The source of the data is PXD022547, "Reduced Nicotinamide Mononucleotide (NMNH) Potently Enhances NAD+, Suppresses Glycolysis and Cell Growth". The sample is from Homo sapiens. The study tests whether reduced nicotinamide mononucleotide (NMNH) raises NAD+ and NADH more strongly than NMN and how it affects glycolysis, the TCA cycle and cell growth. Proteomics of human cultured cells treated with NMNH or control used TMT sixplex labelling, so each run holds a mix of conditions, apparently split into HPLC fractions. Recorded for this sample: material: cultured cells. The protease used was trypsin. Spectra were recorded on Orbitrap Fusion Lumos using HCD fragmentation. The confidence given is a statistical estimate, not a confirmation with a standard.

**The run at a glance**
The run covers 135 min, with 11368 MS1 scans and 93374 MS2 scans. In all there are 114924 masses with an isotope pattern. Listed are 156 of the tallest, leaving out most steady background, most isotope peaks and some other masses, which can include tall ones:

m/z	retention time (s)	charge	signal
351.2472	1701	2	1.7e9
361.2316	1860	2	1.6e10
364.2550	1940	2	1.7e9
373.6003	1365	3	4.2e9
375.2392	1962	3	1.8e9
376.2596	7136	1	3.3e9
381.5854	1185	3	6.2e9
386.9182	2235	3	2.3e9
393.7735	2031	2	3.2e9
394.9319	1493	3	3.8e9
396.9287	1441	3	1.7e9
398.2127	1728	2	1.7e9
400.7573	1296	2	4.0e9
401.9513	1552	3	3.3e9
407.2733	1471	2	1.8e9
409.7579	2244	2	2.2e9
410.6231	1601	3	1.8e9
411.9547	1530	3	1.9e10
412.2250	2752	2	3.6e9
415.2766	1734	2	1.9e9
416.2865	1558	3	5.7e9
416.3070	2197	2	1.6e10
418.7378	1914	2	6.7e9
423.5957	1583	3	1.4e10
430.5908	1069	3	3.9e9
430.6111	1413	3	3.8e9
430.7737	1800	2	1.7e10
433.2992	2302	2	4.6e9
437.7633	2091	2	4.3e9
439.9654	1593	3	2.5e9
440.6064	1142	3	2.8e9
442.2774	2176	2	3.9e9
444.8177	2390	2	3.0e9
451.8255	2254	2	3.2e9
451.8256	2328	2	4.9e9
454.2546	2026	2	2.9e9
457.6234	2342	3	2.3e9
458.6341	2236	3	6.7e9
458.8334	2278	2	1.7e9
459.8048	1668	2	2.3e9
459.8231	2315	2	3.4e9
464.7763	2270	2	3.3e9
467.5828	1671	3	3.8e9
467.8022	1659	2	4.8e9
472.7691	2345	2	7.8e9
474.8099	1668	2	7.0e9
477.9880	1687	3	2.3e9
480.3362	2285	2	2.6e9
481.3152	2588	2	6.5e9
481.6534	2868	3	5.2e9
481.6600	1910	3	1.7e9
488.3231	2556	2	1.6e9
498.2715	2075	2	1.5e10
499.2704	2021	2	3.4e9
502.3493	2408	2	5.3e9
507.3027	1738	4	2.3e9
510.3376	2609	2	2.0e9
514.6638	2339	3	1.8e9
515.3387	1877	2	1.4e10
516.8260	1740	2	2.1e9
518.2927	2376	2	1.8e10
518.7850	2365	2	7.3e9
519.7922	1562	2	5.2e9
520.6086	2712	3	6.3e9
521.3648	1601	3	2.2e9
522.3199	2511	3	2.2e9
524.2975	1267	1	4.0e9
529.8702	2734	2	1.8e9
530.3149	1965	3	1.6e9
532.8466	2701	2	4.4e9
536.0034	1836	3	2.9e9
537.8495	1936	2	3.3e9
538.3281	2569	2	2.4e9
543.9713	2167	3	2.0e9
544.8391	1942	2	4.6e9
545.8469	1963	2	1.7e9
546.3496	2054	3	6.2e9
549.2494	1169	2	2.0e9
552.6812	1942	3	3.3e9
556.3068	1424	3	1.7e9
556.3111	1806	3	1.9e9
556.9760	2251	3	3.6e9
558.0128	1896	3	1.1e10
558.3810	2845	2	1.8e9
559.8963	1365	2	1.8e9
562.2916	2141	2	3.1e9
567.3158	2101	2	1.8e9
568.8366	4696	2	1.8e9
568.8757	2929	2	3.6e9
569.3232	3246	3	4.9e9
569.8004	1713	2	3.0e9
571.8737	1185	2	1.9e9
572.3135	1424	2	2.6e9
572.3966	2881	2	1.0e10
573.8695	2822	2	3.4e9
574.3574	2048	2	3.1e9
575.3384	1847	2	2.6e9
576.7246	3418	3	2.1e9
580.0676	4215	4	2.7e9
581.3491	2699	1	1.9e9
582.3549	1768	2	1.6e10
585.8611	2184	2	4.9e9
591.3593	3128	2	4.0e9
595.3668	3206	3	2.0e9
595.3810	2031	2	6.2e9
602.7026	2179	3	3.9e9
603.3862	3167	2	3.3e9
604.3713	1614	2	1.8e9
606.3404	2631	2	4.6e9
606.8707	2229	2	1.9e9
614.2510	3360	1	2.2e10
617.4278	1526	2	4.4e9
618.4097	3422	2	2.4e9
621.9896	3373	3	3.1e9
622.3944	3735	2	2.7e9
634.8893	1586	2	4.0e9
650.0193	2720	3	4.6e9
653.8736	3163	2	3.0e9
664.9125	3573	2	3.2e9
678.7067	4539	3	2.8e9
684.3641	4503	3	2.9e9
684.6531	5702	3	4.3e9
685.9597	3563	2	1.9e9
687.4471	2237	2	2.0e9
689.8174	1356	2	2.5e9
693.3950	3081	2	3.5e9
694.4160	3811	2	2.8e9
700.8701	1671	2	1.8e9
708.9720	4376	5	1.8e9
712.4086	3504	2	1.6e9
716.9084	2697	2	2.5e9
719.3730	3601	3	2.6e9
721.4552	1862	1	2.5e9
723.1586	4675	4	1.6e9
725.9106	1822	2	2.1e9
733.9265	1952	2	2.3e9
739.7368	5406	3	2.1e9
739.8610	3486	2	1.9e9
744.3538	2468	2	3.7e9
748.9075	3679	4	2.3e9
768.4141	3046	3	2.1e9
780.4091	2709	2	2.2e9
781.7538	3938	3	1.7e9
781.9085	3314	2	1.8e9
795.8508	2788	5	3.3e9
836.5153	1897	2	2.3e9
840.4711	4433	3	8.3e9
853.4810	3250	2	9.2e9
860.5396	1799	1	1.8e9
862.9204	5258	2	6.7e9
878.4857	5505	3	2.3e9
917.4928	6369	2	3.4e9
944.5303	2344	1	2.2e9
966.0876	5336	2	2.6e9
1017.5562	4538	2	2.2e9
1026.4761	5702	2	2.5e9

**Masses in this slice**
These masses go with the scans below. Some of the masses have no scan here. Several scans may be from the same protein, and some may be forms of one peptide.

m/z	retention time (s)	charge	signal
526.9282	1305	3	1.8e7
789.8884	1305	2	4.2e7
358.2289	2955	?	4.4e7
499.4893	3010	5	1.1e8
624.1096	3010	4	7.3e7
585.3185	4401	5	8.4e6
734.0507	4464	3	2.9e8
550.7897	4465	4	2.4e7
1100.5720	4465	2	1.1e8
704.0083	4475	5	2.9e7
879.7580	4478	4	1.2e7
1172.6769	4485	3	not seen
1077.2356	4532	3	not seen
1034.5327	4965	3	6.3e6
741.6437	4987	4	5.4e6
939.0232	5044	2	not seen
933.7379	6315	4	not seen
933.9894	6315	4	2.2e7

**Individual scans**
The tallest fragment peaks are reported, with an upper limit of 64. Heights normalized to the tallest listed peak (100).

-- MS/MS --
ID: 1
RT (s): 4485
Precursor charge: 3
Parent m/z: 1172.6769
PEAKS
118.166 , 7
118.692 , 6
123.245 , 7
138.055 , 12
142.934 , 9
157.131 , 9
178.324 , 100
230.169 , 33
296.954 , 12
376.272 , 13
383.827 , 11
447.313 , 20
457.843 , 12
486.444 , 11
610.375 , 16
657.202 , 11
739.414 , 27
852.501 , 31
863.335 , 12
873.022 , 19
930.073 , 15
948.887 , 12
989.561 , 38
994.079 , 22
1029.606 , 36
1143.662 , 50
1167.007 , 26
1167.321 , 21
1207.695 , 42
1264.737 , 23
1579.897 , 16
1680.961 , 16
Peak labels: 376.272 y1 +K[TMT6plex], 447.313 y2 +A, 610.375 y3 +Y, 739.414 y4 +E, 852.501 y5 +L, 989.561 y6 +H, 873.022 b9++, 994.079 b11++ +LE, 1029.606 b12++ +A, 1143.662 b14++ +ID, 1207.695 b15++ +Q, 1167.007 precursor-NH3+++, 230.169 cleaved tag
Proposed peptide: [TMT6plex]-EALEK[TMT6plex]TEK[TMT6plex]QLEAIDQLHLEYAK[TMT6plex]
ID confidence: very strong
Source protein: Alpha-actinin-4 (ACTN4, O43707)

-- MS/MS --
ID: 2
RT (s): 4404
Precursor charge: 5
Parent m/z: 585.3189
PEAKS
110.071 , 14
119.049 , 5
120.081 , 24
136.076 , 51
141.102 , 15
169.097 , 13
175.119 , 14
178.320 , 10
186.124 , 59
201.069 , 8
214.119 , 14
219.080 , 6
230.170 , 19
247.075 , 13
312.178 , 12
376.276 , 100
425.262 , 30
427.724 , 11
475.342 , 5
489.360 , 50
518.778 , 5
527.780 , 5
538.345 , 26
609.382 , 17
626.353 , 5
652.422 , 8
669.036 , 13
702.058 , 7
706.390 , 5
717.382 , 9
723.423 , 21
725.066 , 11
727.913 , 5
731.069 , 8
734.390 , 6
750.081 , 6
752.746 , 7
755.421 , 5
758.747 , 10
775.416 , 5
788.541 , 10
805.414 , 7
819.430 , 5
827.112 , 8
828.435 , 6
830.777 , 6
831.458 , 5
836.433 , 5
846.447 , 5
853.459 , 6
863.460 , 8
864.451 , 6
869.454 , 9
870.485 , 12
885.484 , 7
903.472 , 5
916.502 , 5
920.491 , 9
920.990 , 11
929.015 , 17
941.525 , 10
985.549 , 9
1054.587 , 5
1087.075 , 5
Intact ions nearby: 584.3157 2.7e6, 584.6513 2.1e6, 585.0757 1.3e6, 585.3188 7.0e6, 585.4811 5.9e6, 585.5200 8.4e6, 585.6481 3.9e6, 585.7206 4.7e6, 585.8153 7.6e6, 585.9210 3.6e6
Peak labels: 175.119 y1 +R, 312.178 y2 +H, 425.262 y3 +I, 538.345 y4 +L, 609.382 y5 +A, 723.423 y6 +N, 870.485 y7 +F, 941.525 y8 +A, 929.015 y14++, 985.549 y15++ +I, 214.119 b2 +NV, 706.390 y6-NH3, 853.459 y7-NH3, 920.491 y14-NH3++, 186.124 a2, 110.071 immonium H, 120.081 immonium F, 230.170 cleaved tag, 920.990 y14-NH3++ isotope
Proposed peptide: NVNVQNFHISWK[TMT6plex]DGLAFNALIHR
ID confidence: very strong
Source protein: Alpha-actinin-4 (ACTN4, O43707)

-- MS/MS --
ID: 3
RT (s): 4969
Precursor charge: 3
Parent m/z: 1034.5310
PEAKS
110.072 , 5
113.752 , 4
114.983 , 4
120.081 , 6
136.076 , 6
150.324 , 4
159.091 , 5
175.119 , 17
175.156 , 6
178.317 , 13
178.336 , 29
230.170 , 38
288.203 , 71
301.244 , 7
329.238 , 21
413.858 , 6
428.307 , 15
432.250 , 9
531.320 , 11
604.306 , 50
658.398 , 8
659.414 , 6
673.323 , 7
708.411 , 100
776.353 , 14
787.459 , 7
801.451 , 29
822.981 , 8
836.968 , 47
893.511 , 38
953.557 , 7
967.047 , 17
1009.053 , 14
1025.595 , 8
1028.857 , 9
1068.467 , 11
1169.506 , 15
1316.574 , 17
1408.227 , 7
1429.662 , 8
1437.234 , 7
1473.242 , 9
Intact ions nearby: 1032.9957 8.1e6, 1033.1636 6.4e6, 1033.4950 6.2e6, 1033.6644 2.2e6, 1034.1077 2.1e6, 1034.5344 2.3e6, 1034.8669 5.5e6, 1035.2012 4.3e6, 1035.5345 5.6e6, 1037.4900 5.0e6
Peak labels: 175.119 y1 +R, 288.203 y2 +I, 604.306 y5 +SND, 776.353 y7 +GN[Deamidated], 1068.467 y9 +YE, 1169.506 y10 +T, 1316.574 y11 +F, 1429.662 y12 +L, 329.238 b1 +[TMT6plex]-V, 428.307 b2 +V, 658.398 b4 +TE, 708.411 b9++, 801.451 b10++ +W, 836.968 b11++ +A, 893.511 b12++ +L, 967.047 b13++ +F, 1009.053 b14-NH3++, 301.244 a1, 1028.857 precursor-NH3+++, 120.081 immonium F, 136.076 immonium Y, 159.091 immonium W, 230.170 cleaved tag
Proposed peptide: [TMT6plex]-VVTEK[TMT6plex]SPTDWALFTYEGN[Deamidated]SNDIR
ID confidence: very strong
Source protein: Drebrin-like protein (DBNL, Q9UJU6)

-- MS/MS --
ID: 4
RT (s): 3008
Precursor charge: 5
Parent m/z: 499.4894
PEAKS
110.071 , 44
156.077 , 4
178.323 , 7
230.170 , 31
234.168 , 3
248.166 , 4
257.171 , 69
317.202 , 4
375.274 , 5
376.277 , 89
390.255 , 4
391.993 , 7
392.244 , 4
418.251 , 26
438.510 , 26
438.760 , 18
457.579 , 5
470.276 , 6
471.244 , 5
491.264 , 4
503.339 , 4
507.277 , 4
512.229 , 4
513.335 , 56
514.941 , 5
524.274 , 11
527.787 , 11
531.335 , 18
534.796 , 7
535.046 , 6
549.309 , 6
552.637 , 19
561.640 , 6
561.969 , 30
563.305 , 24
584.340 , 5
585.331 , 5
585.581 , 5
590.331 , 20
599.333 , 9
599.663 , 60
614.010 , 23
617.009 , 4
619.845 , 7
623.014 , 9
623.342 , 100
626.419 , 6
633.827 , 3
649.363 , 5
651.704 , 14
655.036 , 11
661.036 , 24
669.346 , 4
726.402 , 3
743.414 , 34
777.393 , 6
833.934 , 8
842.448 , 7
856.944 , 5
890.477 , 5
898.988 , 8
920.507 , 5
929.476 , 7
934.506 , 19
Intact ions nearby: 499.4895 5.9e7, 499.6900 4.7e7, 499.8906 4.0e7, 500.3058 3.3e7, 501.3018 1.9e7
Peak labels: 376.277 y1 +K[TMT6plex], 513.335 y2 +H, 257.171 y2++, 626.419 y3 +I, 584.340 y13+++, 655.036 y15+++ +PD, 317.202 b1 +[TMT6plex]-S, 418.251 b2 +T, 531.335 b3 +L, 743.414 b5 +PD, 929.476 b7 +AD, 457.579 b10+++ +RER, 524.274 b12+++ +EA, 842.448 b13++ +I, 561.969 b13+++, 898.988 b14++ +L, 599.663 b14+++, 934.506 b15++ +A, 623.342 b15+++, 661.036 b16+++ +I, 777.393 b12-NH3++, 833.934 b13-NH3++, 890.477 b14-NH3++, 390.255 a2, 503.339 a3, 470.276 REAI internal, 110.071 immonium H, 230.170 cleaved tag
Proposed peptide: [TMT6plex]-STLPDADREREAILAIHK[TMT6plex]
ID confidence: very strong
Source protein: Alpha-actinin-4 (ACTN4, O43707)

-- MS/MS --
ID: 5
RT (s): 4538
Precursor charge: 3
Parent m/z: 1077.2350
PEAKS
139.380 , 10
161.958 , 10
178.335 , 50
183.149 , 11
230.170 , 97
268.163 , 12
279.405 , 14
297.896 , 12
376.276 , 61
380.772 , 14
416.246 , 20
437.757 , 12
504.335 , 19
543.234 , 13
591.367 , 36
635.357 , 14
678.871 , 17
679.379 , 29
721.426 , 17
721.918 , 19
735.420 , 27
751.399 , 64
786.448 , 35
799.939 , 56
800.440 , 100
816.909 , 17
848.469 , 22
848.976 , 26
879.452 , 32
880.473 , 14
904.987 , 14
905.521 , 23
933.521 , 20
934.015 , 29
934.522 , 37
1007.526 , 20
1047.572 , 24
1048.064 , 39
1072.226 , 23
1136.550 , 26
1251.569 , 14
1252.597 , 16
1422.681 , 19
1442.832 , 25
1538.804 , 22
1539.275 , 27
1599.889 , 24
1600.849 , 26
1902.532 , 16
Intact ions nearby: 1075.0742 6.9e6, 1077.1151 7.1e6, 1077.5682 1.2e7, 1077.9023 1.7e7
Peak labels: 376.276 y1 +K[TMT6plex], 504.335 y2 +Q, 591.367 y3 +S, 751.399 y4 +C[Carbamidomethyl], 879.452 y5 +Q, 1007.526 y6 +Q, 1136.550 y7 +E, 1251.569 y8 +D, 416.246 b1 +[TMT6plex]-W, 635.357 b9++, 678.871 b10++ +S, 735.420 b11++ +I, 799.939 b12++ +E, 848.469 b13++ +P, 933.521 b15++ +LG, 1047.572 b17++ +LD, 268.163 PLG internal, 230.170 cleaved tag, 800.440 b12++ isotope, 848.976 b13++ isotope, 934.015 b15++ isotope, 934.522 b15++ 2nd isotope, 1048.064 b17++ isotope
Proposed peptide: [TMT6plex]-WLSTRPEVASIEPLGLDEQQC[Carbamidomethyl]SQK[TMT6plex]
ID confidence: very strong
Source protein: Nuclear pore membrane glycoprotein 210 (NUP210, Q8TEM1)

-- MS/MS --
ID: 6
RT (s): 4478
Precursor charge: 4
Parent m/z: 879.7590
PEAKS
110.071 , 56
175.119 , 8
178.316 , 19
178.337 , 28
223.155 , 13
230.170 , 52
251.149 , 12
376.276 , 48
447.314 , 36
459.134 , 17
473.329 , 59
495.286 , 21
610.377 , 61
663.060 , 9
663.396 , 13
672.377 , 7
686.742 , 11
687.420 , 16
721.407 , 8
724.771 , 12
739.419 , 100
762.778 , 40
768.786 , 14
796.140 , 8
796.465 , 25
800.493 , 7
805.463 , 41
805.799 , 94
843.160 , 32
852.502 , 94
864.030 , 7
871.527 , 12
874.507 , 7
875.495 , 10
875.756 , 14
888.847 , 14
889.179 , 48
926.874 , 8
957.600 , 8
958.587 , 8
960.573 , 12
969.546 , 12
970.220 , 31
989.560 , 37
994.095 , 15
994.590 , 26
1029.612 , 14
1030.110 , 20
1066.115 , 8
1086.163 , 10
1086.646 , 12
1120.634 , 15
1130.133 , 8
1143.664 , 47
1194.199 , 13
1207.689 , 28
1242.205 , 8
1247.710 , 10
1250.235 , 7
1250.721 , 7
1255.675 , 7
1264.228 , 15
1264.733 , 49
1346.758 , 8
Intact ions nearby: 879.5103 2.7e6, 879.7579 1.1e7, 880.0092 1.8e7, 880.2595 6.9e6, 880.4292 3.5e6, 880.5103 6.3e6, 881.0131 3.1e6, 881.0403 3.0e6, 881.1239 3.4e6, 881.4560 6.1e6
The same neutral mass as scan 1, at another charge and at about the same time. The peaks in common include scan 1's b14++, b15++, y1, y2, y3, y4, y5 and y6.
Peak labels: 376.276 y1 +K[TMT6plex], 447.314 y2 +A, 610.377 y3 +Y, 739.419 y4 +E, 852.502 y5 +L, 989.560 y6 +H, 495.286 y6++, 672.377 b4, 994.095 b11++, 663.060 b11+++, 1029.612 b12++ +A, 686.742 b12+++, 1086.163 b13++ +I, 1143.664 b14++ +D, 762.778 b14+++, 1207.689 b15++ +Q, 805.463 b15+++, 1264.228 b16++ +L, 843.160 b16+++, 888.847 b17+++ +H, 969.546 b19+++ +LE, 721.407 y4-H2O, 1120.634 y15-NH3++, 800.493 b8-NH3++, 864.030 b9-H2O++, 875.495 precursor-NH3++++, 223.155 LH-CO internal, 251.149 LH internal, 110.071 immonium H, 230.170 cleaved tag, 663.396 b11+++ isotope, 805.799 b15+++ isotope, 994.590 b11++ isotope, 1030.110 b12++ isotope
Proposed peptide: [TMT6plex]-EALEK[TMT6plex]TEK[TMT6plex]QLEAIDQLHLEYAK[TMT6plex]
ID confidence: very strong
Source protein: Alpha-actinin-4 (ACTN4, O43707)

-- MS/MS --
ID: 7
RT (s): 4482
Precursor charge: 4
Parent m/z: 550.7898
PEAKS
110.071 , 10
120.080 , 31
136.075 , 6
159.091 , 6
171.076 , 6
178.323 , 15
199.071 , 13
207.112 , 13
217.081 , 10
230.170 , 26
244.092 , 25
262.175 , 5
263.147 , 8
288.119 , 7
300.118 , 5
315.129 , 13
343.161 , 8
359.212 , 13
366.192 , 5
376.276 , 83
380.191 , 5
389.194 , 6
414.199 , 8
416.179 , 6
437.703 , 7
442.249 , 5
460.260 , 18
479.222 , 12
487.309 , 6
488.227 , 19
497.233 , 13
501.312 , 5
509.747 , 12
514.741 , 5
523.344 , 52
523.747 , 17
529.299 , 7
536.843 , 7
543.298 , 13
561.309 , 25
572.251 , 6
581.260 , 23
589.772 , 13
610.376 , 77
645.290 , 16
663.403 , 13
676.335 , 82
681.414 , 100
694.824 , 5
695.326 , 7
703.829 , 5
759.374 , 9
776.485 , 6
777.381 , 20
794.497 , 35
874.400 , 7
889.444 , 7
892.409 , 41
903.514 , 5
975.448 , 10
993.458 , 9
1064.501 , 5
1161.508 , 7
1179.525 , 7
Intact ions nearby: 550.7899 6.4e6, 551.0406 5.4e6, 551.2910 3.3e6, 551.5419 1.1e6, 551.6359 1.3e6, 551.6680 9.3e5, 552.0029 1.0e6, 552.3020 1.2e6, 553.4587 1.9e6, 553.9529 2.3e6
Peak labels: 376.276 y1 +K[TMT6plex], 523.344 y2 +F, 262.175 y2++, 610.376 y3 +S, 681.414 y4 +A, 794.497 y5 +I, 359.212 b1 +[TMT6plex]-E, 460.260 b2 +T, 561.309 b3 +T, 676.335 b4 +D, 777.381 b5 +T, 892.409 b6 +D, 993.458 b7 +T, 1064.501 b8 +A, 1179.525 b9 +D, 663.403 y4-H2O, 776.485 y5-H2O, 442.249 b2-H2O, 543.298 b3-H2O, 759.374 b5-H2O, 874.400 b6-H2O, 975.448 b7-H2O, 1161.508 b9-H2O, 199.071 TD-H2O internal, 217.081 TD internal, 244.092 DQ internal, 288.119 DTA internal, 315.129 ADQ internal, 343.161 DQV internal, 414.199 ADQV internal, 416.179 TADQ internal, 120.080 immonium F, 230.170 cleaved tag
Proposed peptide: [TMT6plex]-ETTDTDTADQVIASFK[TMT6plex]
ID confidence: very strong
Source protein: Alpha-actinin-4 (ACTN4, O43707)

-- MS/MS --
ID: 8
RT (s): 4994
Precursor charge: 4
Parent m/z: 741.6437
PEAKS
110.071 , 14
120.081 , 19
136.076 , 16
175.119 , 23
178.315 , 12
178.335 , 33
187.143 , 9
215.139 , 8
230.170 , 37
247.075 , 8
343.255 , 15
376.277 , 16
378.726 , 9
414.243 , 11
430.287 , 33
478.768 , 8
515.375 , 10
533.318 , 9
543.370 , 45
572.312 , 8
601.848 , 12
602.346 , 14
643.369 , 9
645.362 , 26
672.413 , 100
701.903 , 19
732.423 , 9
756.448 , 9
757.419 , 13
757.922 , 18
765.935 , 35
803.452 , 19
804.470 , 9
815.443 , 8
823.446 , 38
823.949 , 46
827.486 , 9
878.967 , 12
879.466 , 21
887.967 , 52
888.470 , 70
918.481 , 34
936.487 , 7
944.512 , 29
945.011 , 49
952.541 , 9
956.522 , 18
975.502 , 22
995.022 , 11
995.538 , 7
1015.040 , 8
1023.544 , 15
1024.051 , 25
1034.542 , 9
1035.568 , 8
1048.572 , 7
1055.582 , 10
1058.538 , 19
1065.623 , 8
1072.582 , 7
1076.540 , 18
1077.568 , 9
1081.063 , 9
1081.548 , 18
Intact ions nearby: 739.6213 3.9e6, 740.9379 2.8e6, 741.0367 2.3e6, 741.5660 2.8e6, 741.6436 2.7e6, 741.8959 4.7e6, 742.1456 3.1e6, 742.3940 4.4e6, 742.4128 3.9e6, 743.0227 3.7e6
Peak labels: 175.119 y1 +R, 952.541 y5, 1065.623 y6 +L, 533.318 y6++, 601.848 y7++ +H, 645.362 y8++ +S, 701.903 y9++ +L, 765.935 y10++ +Q, 823.446 y11++ +D, 887.967 y12++ +E, 944.512 y13++ +L, 1023.544 y15++ +GT, 1081.063 y16++ +N[Deamidated], 343.255 b1 +[TMT6plex]-I, 430.287 b2 +S, 543.370 b3 +I, 672.413 b4 +E, 803.452 b5 +M, 918.481 b6 +N[Deamidated], 975.502 b7 +G, 1076.540 b8 +T, 757.419 y10-NH3++, 878.967 y12-H2O++, 1015.040 y15-NH3++, 1058.538 b8-H2O, 515.375 a3, 187.143 TL-CO internal, 215.139 TL internal, 247.075 MN[Deamidated] internal, 110.071 immonium H, 136.076 immonium Y, 230.170 cleaved tag, 602.346 y7++ isotope, 757.922 y10-NH3++ isotope, 823.949 y11++ isotope, 879.466 y12-H2O++ isotope, 888.470 y12++ isotope, 945.011 y13++ isotope, 1024.051 y15++ isotope
Proposed peptide: [TMT6plex]-ISIEMN[Deamidated]GTLEDQLSHLK[TMT6plex]QYER
ID confidence: very strong
Source protein: Alpha-actinin-4 (ACTN4, O43707)

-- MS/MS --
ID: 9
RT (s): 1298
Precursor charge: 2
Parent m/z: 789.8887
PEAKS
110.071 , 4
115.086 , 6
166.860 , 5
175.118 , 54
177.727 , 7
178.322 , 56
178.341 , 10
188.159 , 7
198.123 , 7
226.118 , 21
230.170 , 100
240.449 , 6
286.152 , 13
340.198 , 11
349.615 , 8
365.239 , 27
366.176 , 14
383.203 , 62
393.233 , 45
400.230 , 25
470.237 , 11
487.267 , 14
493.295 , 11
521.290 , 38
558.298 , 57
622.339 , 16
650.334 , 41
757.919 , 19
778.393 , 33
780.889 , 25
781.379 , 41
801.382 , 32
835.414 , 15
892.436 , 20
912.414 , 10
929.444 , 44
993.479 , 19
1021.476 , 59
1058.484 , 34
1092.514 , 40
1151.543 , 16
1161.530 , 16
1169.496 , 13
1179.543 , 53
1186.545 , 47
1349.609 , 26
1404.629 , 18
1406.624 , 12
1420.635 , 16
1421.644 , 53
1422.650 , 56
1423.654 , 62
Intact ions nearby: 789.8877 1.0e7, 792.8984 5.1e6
Peak labels: 175.118 y1 +R, 400.230 y3 +PQ, 487.267 y4 +S, 558.298 y5 +A, 801.382 y8 +GGE, 929.444 y9 +Q, 1058.484 y10 +E, 1186.545 y11 +Q, 393.233 b1 +[TMT6plex]-Y, 521.290 b2 +Q, 650.334 b3 +E, 778.393 b4 +Q, 835.414 b5 +G, 892.436 b6 +G, 1021.476 b7 +E, 1092.514 b8 +A, 1179.543 b9 +S, 286.152 y2-NH3, 383.203 y3-NH3, 470.237 y4-NH3, 912.414 y9-NH3, 1161.530 b9-H2O, 365.239 a1, 493.295 a2, 622.339 a3, 993.479 a7, 780.889 precursor-H2O++, 781.379 precursor-NH3++, 198.123 PQ-CO internal, 226.118 PQ internal, 230.170 cleaved tag
Proposed peptide: [TMT6plex]-YQEQGGEASPQR
ID confidence: very strong
Source protein: Drebrin-like protein (DBNL, Q9UJU6)

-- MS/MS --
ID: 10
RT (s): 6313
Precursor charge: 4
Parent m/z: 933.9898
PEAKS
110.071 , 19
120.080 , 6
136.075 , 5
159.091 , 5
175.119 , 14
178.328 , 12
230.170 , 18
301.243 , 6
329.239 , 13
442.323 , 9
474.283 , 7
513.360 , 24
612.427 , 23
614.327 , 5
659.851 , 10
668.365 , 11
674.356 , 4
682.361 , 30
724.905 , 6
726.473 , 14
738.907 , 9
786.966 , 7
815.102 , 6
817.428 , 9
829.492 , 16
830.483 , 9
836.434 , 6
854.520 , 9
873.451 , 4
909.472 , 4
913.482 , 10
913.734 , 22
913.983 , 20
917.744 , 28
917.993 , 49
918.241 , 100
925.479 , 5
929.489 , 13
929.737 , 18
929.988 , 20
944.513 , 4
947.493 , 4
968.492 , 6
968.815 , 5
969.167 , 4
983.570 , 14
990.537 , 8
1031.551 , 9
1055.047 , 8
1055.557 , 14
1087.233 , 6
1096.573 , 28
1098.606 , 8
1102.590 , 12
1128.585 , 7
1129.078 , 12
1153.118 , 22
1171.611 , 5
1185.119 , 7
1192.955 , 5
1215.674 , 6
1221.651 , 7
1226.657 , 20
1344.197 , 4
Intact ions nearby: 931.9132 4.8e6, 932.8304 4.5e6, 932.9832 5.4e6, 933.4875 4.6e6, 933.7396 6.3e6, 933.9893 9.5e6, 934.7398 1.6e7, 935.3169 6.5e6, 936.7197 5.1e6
Peak labels: 175.119 y1 +R, 474.283 y3 +WI, 829.492 y6 +LLE, 944.513 y7 +D, 1031.551 y8 +S, 1102.590 y9 +A, 1215.674 y10 +L, 786.966 y11++ +K[TMT6plex], 990.537 y14++ +DYE, 1055.047 y15++ +E, 1128.585 y16++ +M[Oxidation], 1185.119 y17++ +L, 329.239 b1 +[TMT6plex]-V, 442.323 b2 +L, 513.360 b3 +A, 612.427 b4 +V, 726.473 b5 +N, 983.570 b7 +QE, 1226.657 b9 +NE, 682.361 b10++ +H, 738.907 b11++ +L, 968.492 b21+++, 1096.573 y16-CH4SO++, 1153.118 y17-CH4SO++, 301.243 a1, 917.744 precursor-CH4SO++++, 929.489 precursor-NH3++++, 110.071 immonium H, 136.075 immonium Y, 159.091 immonium W, 230.170 cleaved tag, 917.993 precursor-CH4SO++++ isotope, 918.241 precursor-CH4SO++++ 2nd isotope, 929.737 precursor-NH3++++ isotope, 929.988 precursor-NH3++++ 2nd isotope, 1055.557 y15++ isotope, 1129.078 y16++ isotope
Proposed peptide: [TMT6plex]-VLAVNQENEHLM[Oxidation]EDYEK[TMT6plex]LASDLLEWIR picked at isotope +1
ID confidence: very strong
Source protein: Alpha-actinin-4 (ACTN4, O43707)

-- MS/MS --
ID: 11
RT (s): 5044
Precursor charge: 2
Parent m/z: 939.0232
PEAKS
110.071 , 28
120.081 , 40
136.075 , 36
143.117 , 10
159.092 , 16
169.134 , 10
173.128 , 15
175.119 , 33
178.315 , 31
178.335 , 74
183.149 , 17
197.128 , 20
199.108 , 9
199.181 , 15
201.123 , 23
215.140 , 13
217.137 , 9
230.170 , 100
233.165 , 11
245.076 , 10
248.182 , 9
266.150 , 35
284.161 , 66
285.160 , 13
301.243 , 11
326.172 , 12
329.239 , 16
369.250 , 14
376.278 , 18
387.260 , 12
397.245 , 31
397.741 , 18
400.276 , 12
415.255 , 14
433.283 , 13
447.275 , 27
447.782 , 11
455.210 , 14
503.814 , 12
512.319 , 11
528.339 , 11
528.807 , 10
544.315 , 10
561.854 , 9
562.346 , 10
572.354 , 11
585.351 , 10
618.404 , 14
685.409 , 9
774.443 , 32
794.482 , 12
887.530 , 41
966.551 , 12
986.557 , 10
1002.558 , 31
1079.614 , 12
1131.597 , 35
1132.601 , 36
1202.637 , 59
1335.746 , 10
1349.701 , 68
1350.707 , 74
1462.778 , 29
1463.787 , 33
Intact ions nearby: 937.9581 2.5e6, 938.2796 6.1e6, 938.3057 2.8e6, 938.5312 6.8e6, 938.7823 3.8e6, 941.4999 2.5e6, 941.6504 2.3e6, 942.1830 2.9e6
Peak labels: 175.119 y1 +R, 572.354 y5, 774.443 y7 +TT, 887.530 y8 +I, 1002.558 y9 +D, 1131.597 y10 +E, 1202.637 y11 +A, 1349.701 y12 +F, 1462.778 y13 +I, 215.140 b2 +LT, 415.255 b4 +SI, 528.339 b5 +I, 197.128 b2-H2O, 284.161 b3-H2O, 397.245 b4-H2O, 387.260 a4, 120.081 immonium F, 1132.601 y10 isotope, 1350.707 y12 isotope, 1463.787 y13 isotope
Proposed peptide: LTSIIFAEDITTGQVLR
ID confidence: very strong
Source protein: Nuclear pore membrane glycoprotein 210 (NUP210, Q8TEM1)

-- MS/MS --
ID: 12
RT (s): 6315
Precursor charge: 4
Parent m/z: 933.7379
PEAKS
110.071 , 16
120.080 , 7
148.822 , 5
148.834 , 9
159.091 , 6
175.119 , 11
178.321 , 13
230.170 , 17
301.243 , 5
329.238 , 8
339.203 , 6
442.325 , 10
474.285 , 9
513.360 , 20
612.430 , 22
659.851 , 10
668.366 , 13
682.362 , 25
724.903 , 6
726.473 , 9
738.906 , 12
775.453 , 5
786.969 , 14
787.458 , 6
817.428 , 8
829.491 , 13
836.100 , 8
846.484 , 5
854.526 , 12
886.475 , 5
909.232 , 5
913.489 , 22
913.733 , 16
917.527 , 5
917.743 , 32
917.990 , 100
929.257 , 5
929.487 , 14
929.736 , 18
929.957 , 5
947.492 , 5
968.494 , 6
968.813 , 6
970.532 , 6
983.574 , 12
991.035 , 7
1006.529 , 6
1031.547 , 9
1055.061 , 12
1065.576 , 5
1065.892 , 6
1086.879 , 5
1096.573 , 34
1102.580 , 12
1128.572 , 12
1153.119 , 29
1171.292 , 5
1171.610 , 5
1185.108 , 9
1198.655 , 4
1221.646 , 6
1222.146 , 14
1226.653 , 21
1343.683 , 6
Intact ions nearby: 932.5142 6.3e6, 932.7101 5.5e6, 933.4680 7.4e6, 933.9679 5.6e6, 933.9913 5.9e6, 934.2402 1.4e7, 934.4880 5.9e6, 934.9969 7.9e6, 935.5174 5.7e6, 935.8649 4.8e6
Peak labels: 175.119 y1 +R, 474.285 y3 +WI, 829.491 y6 +LLE, 1031.547 y8 +SD, 1102.580 y9 +A, 786.969 y11++ +K[TMT6plex]L, 1055.061 y15++, 1128.572 y16++ +M[Oxidation], 1185.108 y17++ +L, 836.100 y18+++ +H, 329.238 b1 +[TMT6plex]-V, 442.325 b2 +L, 513.360 b3 +A, 612.430 b4 +V, 726.473 b5 +N, 854.526 b6 +Q, 983.574 b7 +E, 1226.653 b9 +NE, 682.362 b10++ +H, 738.906 b11++ +L, 968.494 b21+++, 1086.879 b24+++ +LLE, 1198.655 y10-NH3, 1096.573 y16-CH4SO++, 1153.119 y17-CH4SO++, 301.243 a1, 917.743 precursor-CH4SO++++, 929.487 precursor-NH3++++, 110.071 immonium H, 159.091 immonium W, 230.170 cleaved tag, 917.990 precursor-CH4SO++++ isotope, 929.736 precursor-NH3++++ isotope
Proposed peptide: [TMT6plex]-VLAVNQENEHLM[Oxidation]EDYEK[TMT6plex]LASDLLEWIR
ID confidence: very strong
Source protein: Alpha-actinin-4 (ACTN4, O43707)

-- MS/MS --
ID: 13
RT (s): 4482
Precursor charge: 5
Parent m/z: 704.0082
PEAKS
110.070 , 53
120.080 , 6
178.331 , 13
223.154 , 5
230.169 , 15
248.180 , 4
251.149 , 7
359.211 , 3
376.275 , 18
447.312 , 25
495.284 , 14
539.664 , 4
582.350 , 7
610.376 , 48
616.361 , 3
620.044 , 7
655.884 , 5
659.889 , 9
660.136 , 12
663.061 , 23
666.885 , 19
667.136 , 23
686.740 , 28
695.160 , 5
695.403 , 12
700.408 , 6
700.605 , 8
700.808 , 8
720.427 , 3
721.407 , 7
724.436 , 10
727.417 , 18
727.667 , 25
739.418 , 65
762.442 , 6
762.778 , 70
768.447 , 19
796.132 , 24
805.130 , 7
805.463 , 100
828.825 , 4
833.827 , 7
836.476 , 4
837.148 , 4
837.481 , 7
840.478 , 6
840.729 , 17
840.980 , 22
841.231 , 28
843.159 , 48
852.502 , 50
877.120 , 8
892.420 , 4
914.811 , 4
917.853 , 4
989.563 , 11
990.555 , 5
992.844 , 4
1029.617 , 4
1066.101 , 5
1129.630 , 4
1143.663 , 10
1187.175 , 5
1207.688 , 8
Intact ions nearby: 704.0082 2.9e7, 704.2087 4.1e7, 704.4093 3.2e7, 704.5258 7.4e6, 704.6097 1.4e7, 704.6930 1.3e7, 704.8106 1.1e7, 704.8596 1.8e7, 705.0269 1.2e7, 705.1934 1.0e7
Same neutral mass as scan 6, in a different charge state and at about the same time. Recurring here: that scan's b16+++, y1, y2, y3, y4, y5, y6 and y6++.
Peak labels: 376.275 y1 +K[TMT6plex], 447.312 y2 +A, 610.376 y3 +Y, 739.418 y4 +E, 852.502 y5 +L, 989.563 y6 +H, 495.284 y6++, 359.211 b1 +[TMT6plex]-E, 539.664 b8+++, 582.350 b9+++ +Q, 620.044 b10+++ +L, 663.061 b11+++ +E, 686.740 b12+++ +A, 724.436 b13+++ +I, 1143.663 b14++ +D, 762.778 b14+++, 1207.688 b15++ +Q, 805.463 b15+++, 843.159 b16+++ +L, 721.407 y4-H2O, 700.408 precursor-H2O^5, 700.605 precursor-NH3^5, 223.154 LH-CO internal, 251.149 LH internal, 110.070 immonium H, 230.169 cleaved tag, 700.808 precursor-NH3^5 isotope
Proposed peptide: [TMT6plex]-EALEK[TMT6plex]TEK[TMT6plex]QLEAIDQLHLEYAK[TMT6plex]
ID confidence: very strong
Source protein: Alpha-actinin-4 (ACTN4, O43707)

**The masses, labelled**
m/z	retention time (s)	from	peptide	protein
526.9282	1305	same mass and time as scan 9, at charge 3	[TMT6plex]-YQEQGGEASPQR	DBNL
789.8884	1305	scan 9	[TMT6plex]-YQEQGGEASPQR	DBNL
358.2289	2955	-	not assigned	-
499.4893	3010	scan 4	[TMT6plex]-STLPDADREREAILAIHK[TMT6plex]	ACTN4
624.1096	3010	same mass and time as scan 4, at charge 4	[TMT6plex]-STLPDADREREAILAIHK[TMT6plex]	ACTN4
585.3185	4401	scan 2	NVNVQNFHISWK[TMT6plex]DGLAFNALIHR	ACTN4
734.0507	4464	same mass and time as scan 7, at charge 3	[TMT6plex]-ETTDTDTADQVIASFK[TMT6plex]	ACTN4
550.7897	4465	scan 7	[TMT6plex]-ETTDTDTADQVIASFK[TMT6plex]	ACTN4
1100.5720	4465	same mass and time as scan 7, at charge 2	[TMT6plex]-ETTDTDTADQVIASFK[TMT6plex]	ACTN4
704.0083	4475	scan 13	[TMT6plex]-EALEK[TMT6plex]TEK[TMT6plex]QLEAIDQLHLEYAK[TMT6plex]	ACTN4
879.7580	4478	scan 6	[TMT6plex]-EALEK[TMT6plex]TEK[TMT6plex]QLEAIDQLHLEYAK[TMT6plex]	ACTN4
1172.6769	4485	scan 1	[TMT6plex]-EALEK[TMT6plex]TEK[TMT6plex]QLEAIDQLHLEYAK[TMT6plex]	ACTN4
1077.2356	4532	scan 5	[TMT6plex]-WLSTRPEVASIEPLGLDEQQC[Carbamidomethyl]SQK[TMT6plex]	NUP210
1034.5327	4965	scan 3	[TMT6plex]-VVTEK[TMT6plex]SPTDWALFTYEGN[Deamidated]SNDIR	DBNL
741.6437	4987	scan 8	[TMT6plex]-ISIEMN[Deamidated]GTLEDQLSHLK[TMT6plex]QYER	ACTN4
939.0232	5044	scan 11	LTSIIFAEDITTGQVLR	NUP210
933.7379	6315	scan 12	[TMT6plex]-VLAVNQENEHLM[Oxidation]EDYEK[TMT6plex]LASDLLEWIR	ACTN4
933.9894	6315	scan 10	[TMT6plex]-VLAVNQENEHLM[Oxidation]EDYEK[TMT6plex]LASDLLEWIR picked at isotope +1	ACTN4

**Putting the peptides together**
- Scans 1, 2, 4, 6, 7, 8, 10, 12 and 13: 6 peptides of Alpha-actinin-4 (ACTN4, O43707). These scans cover residues 182-204, 284-310, 514-535, 575-592, 675-695 and 838-853 of its 911 residues.
- Scans 3 and 9: 2 peptides of Drebrin-like protein (DBNL, Q9UJU6). These scans cover residues 19-41 and 224-235 of its 430 residues.
- Scans 5 and 11: 2 peptides of Nuclear pore membrane glycoprotein 210 (NUP210, Q8TEM1). These scans cover residues 56-79 and 92-108 of its 1887 residues.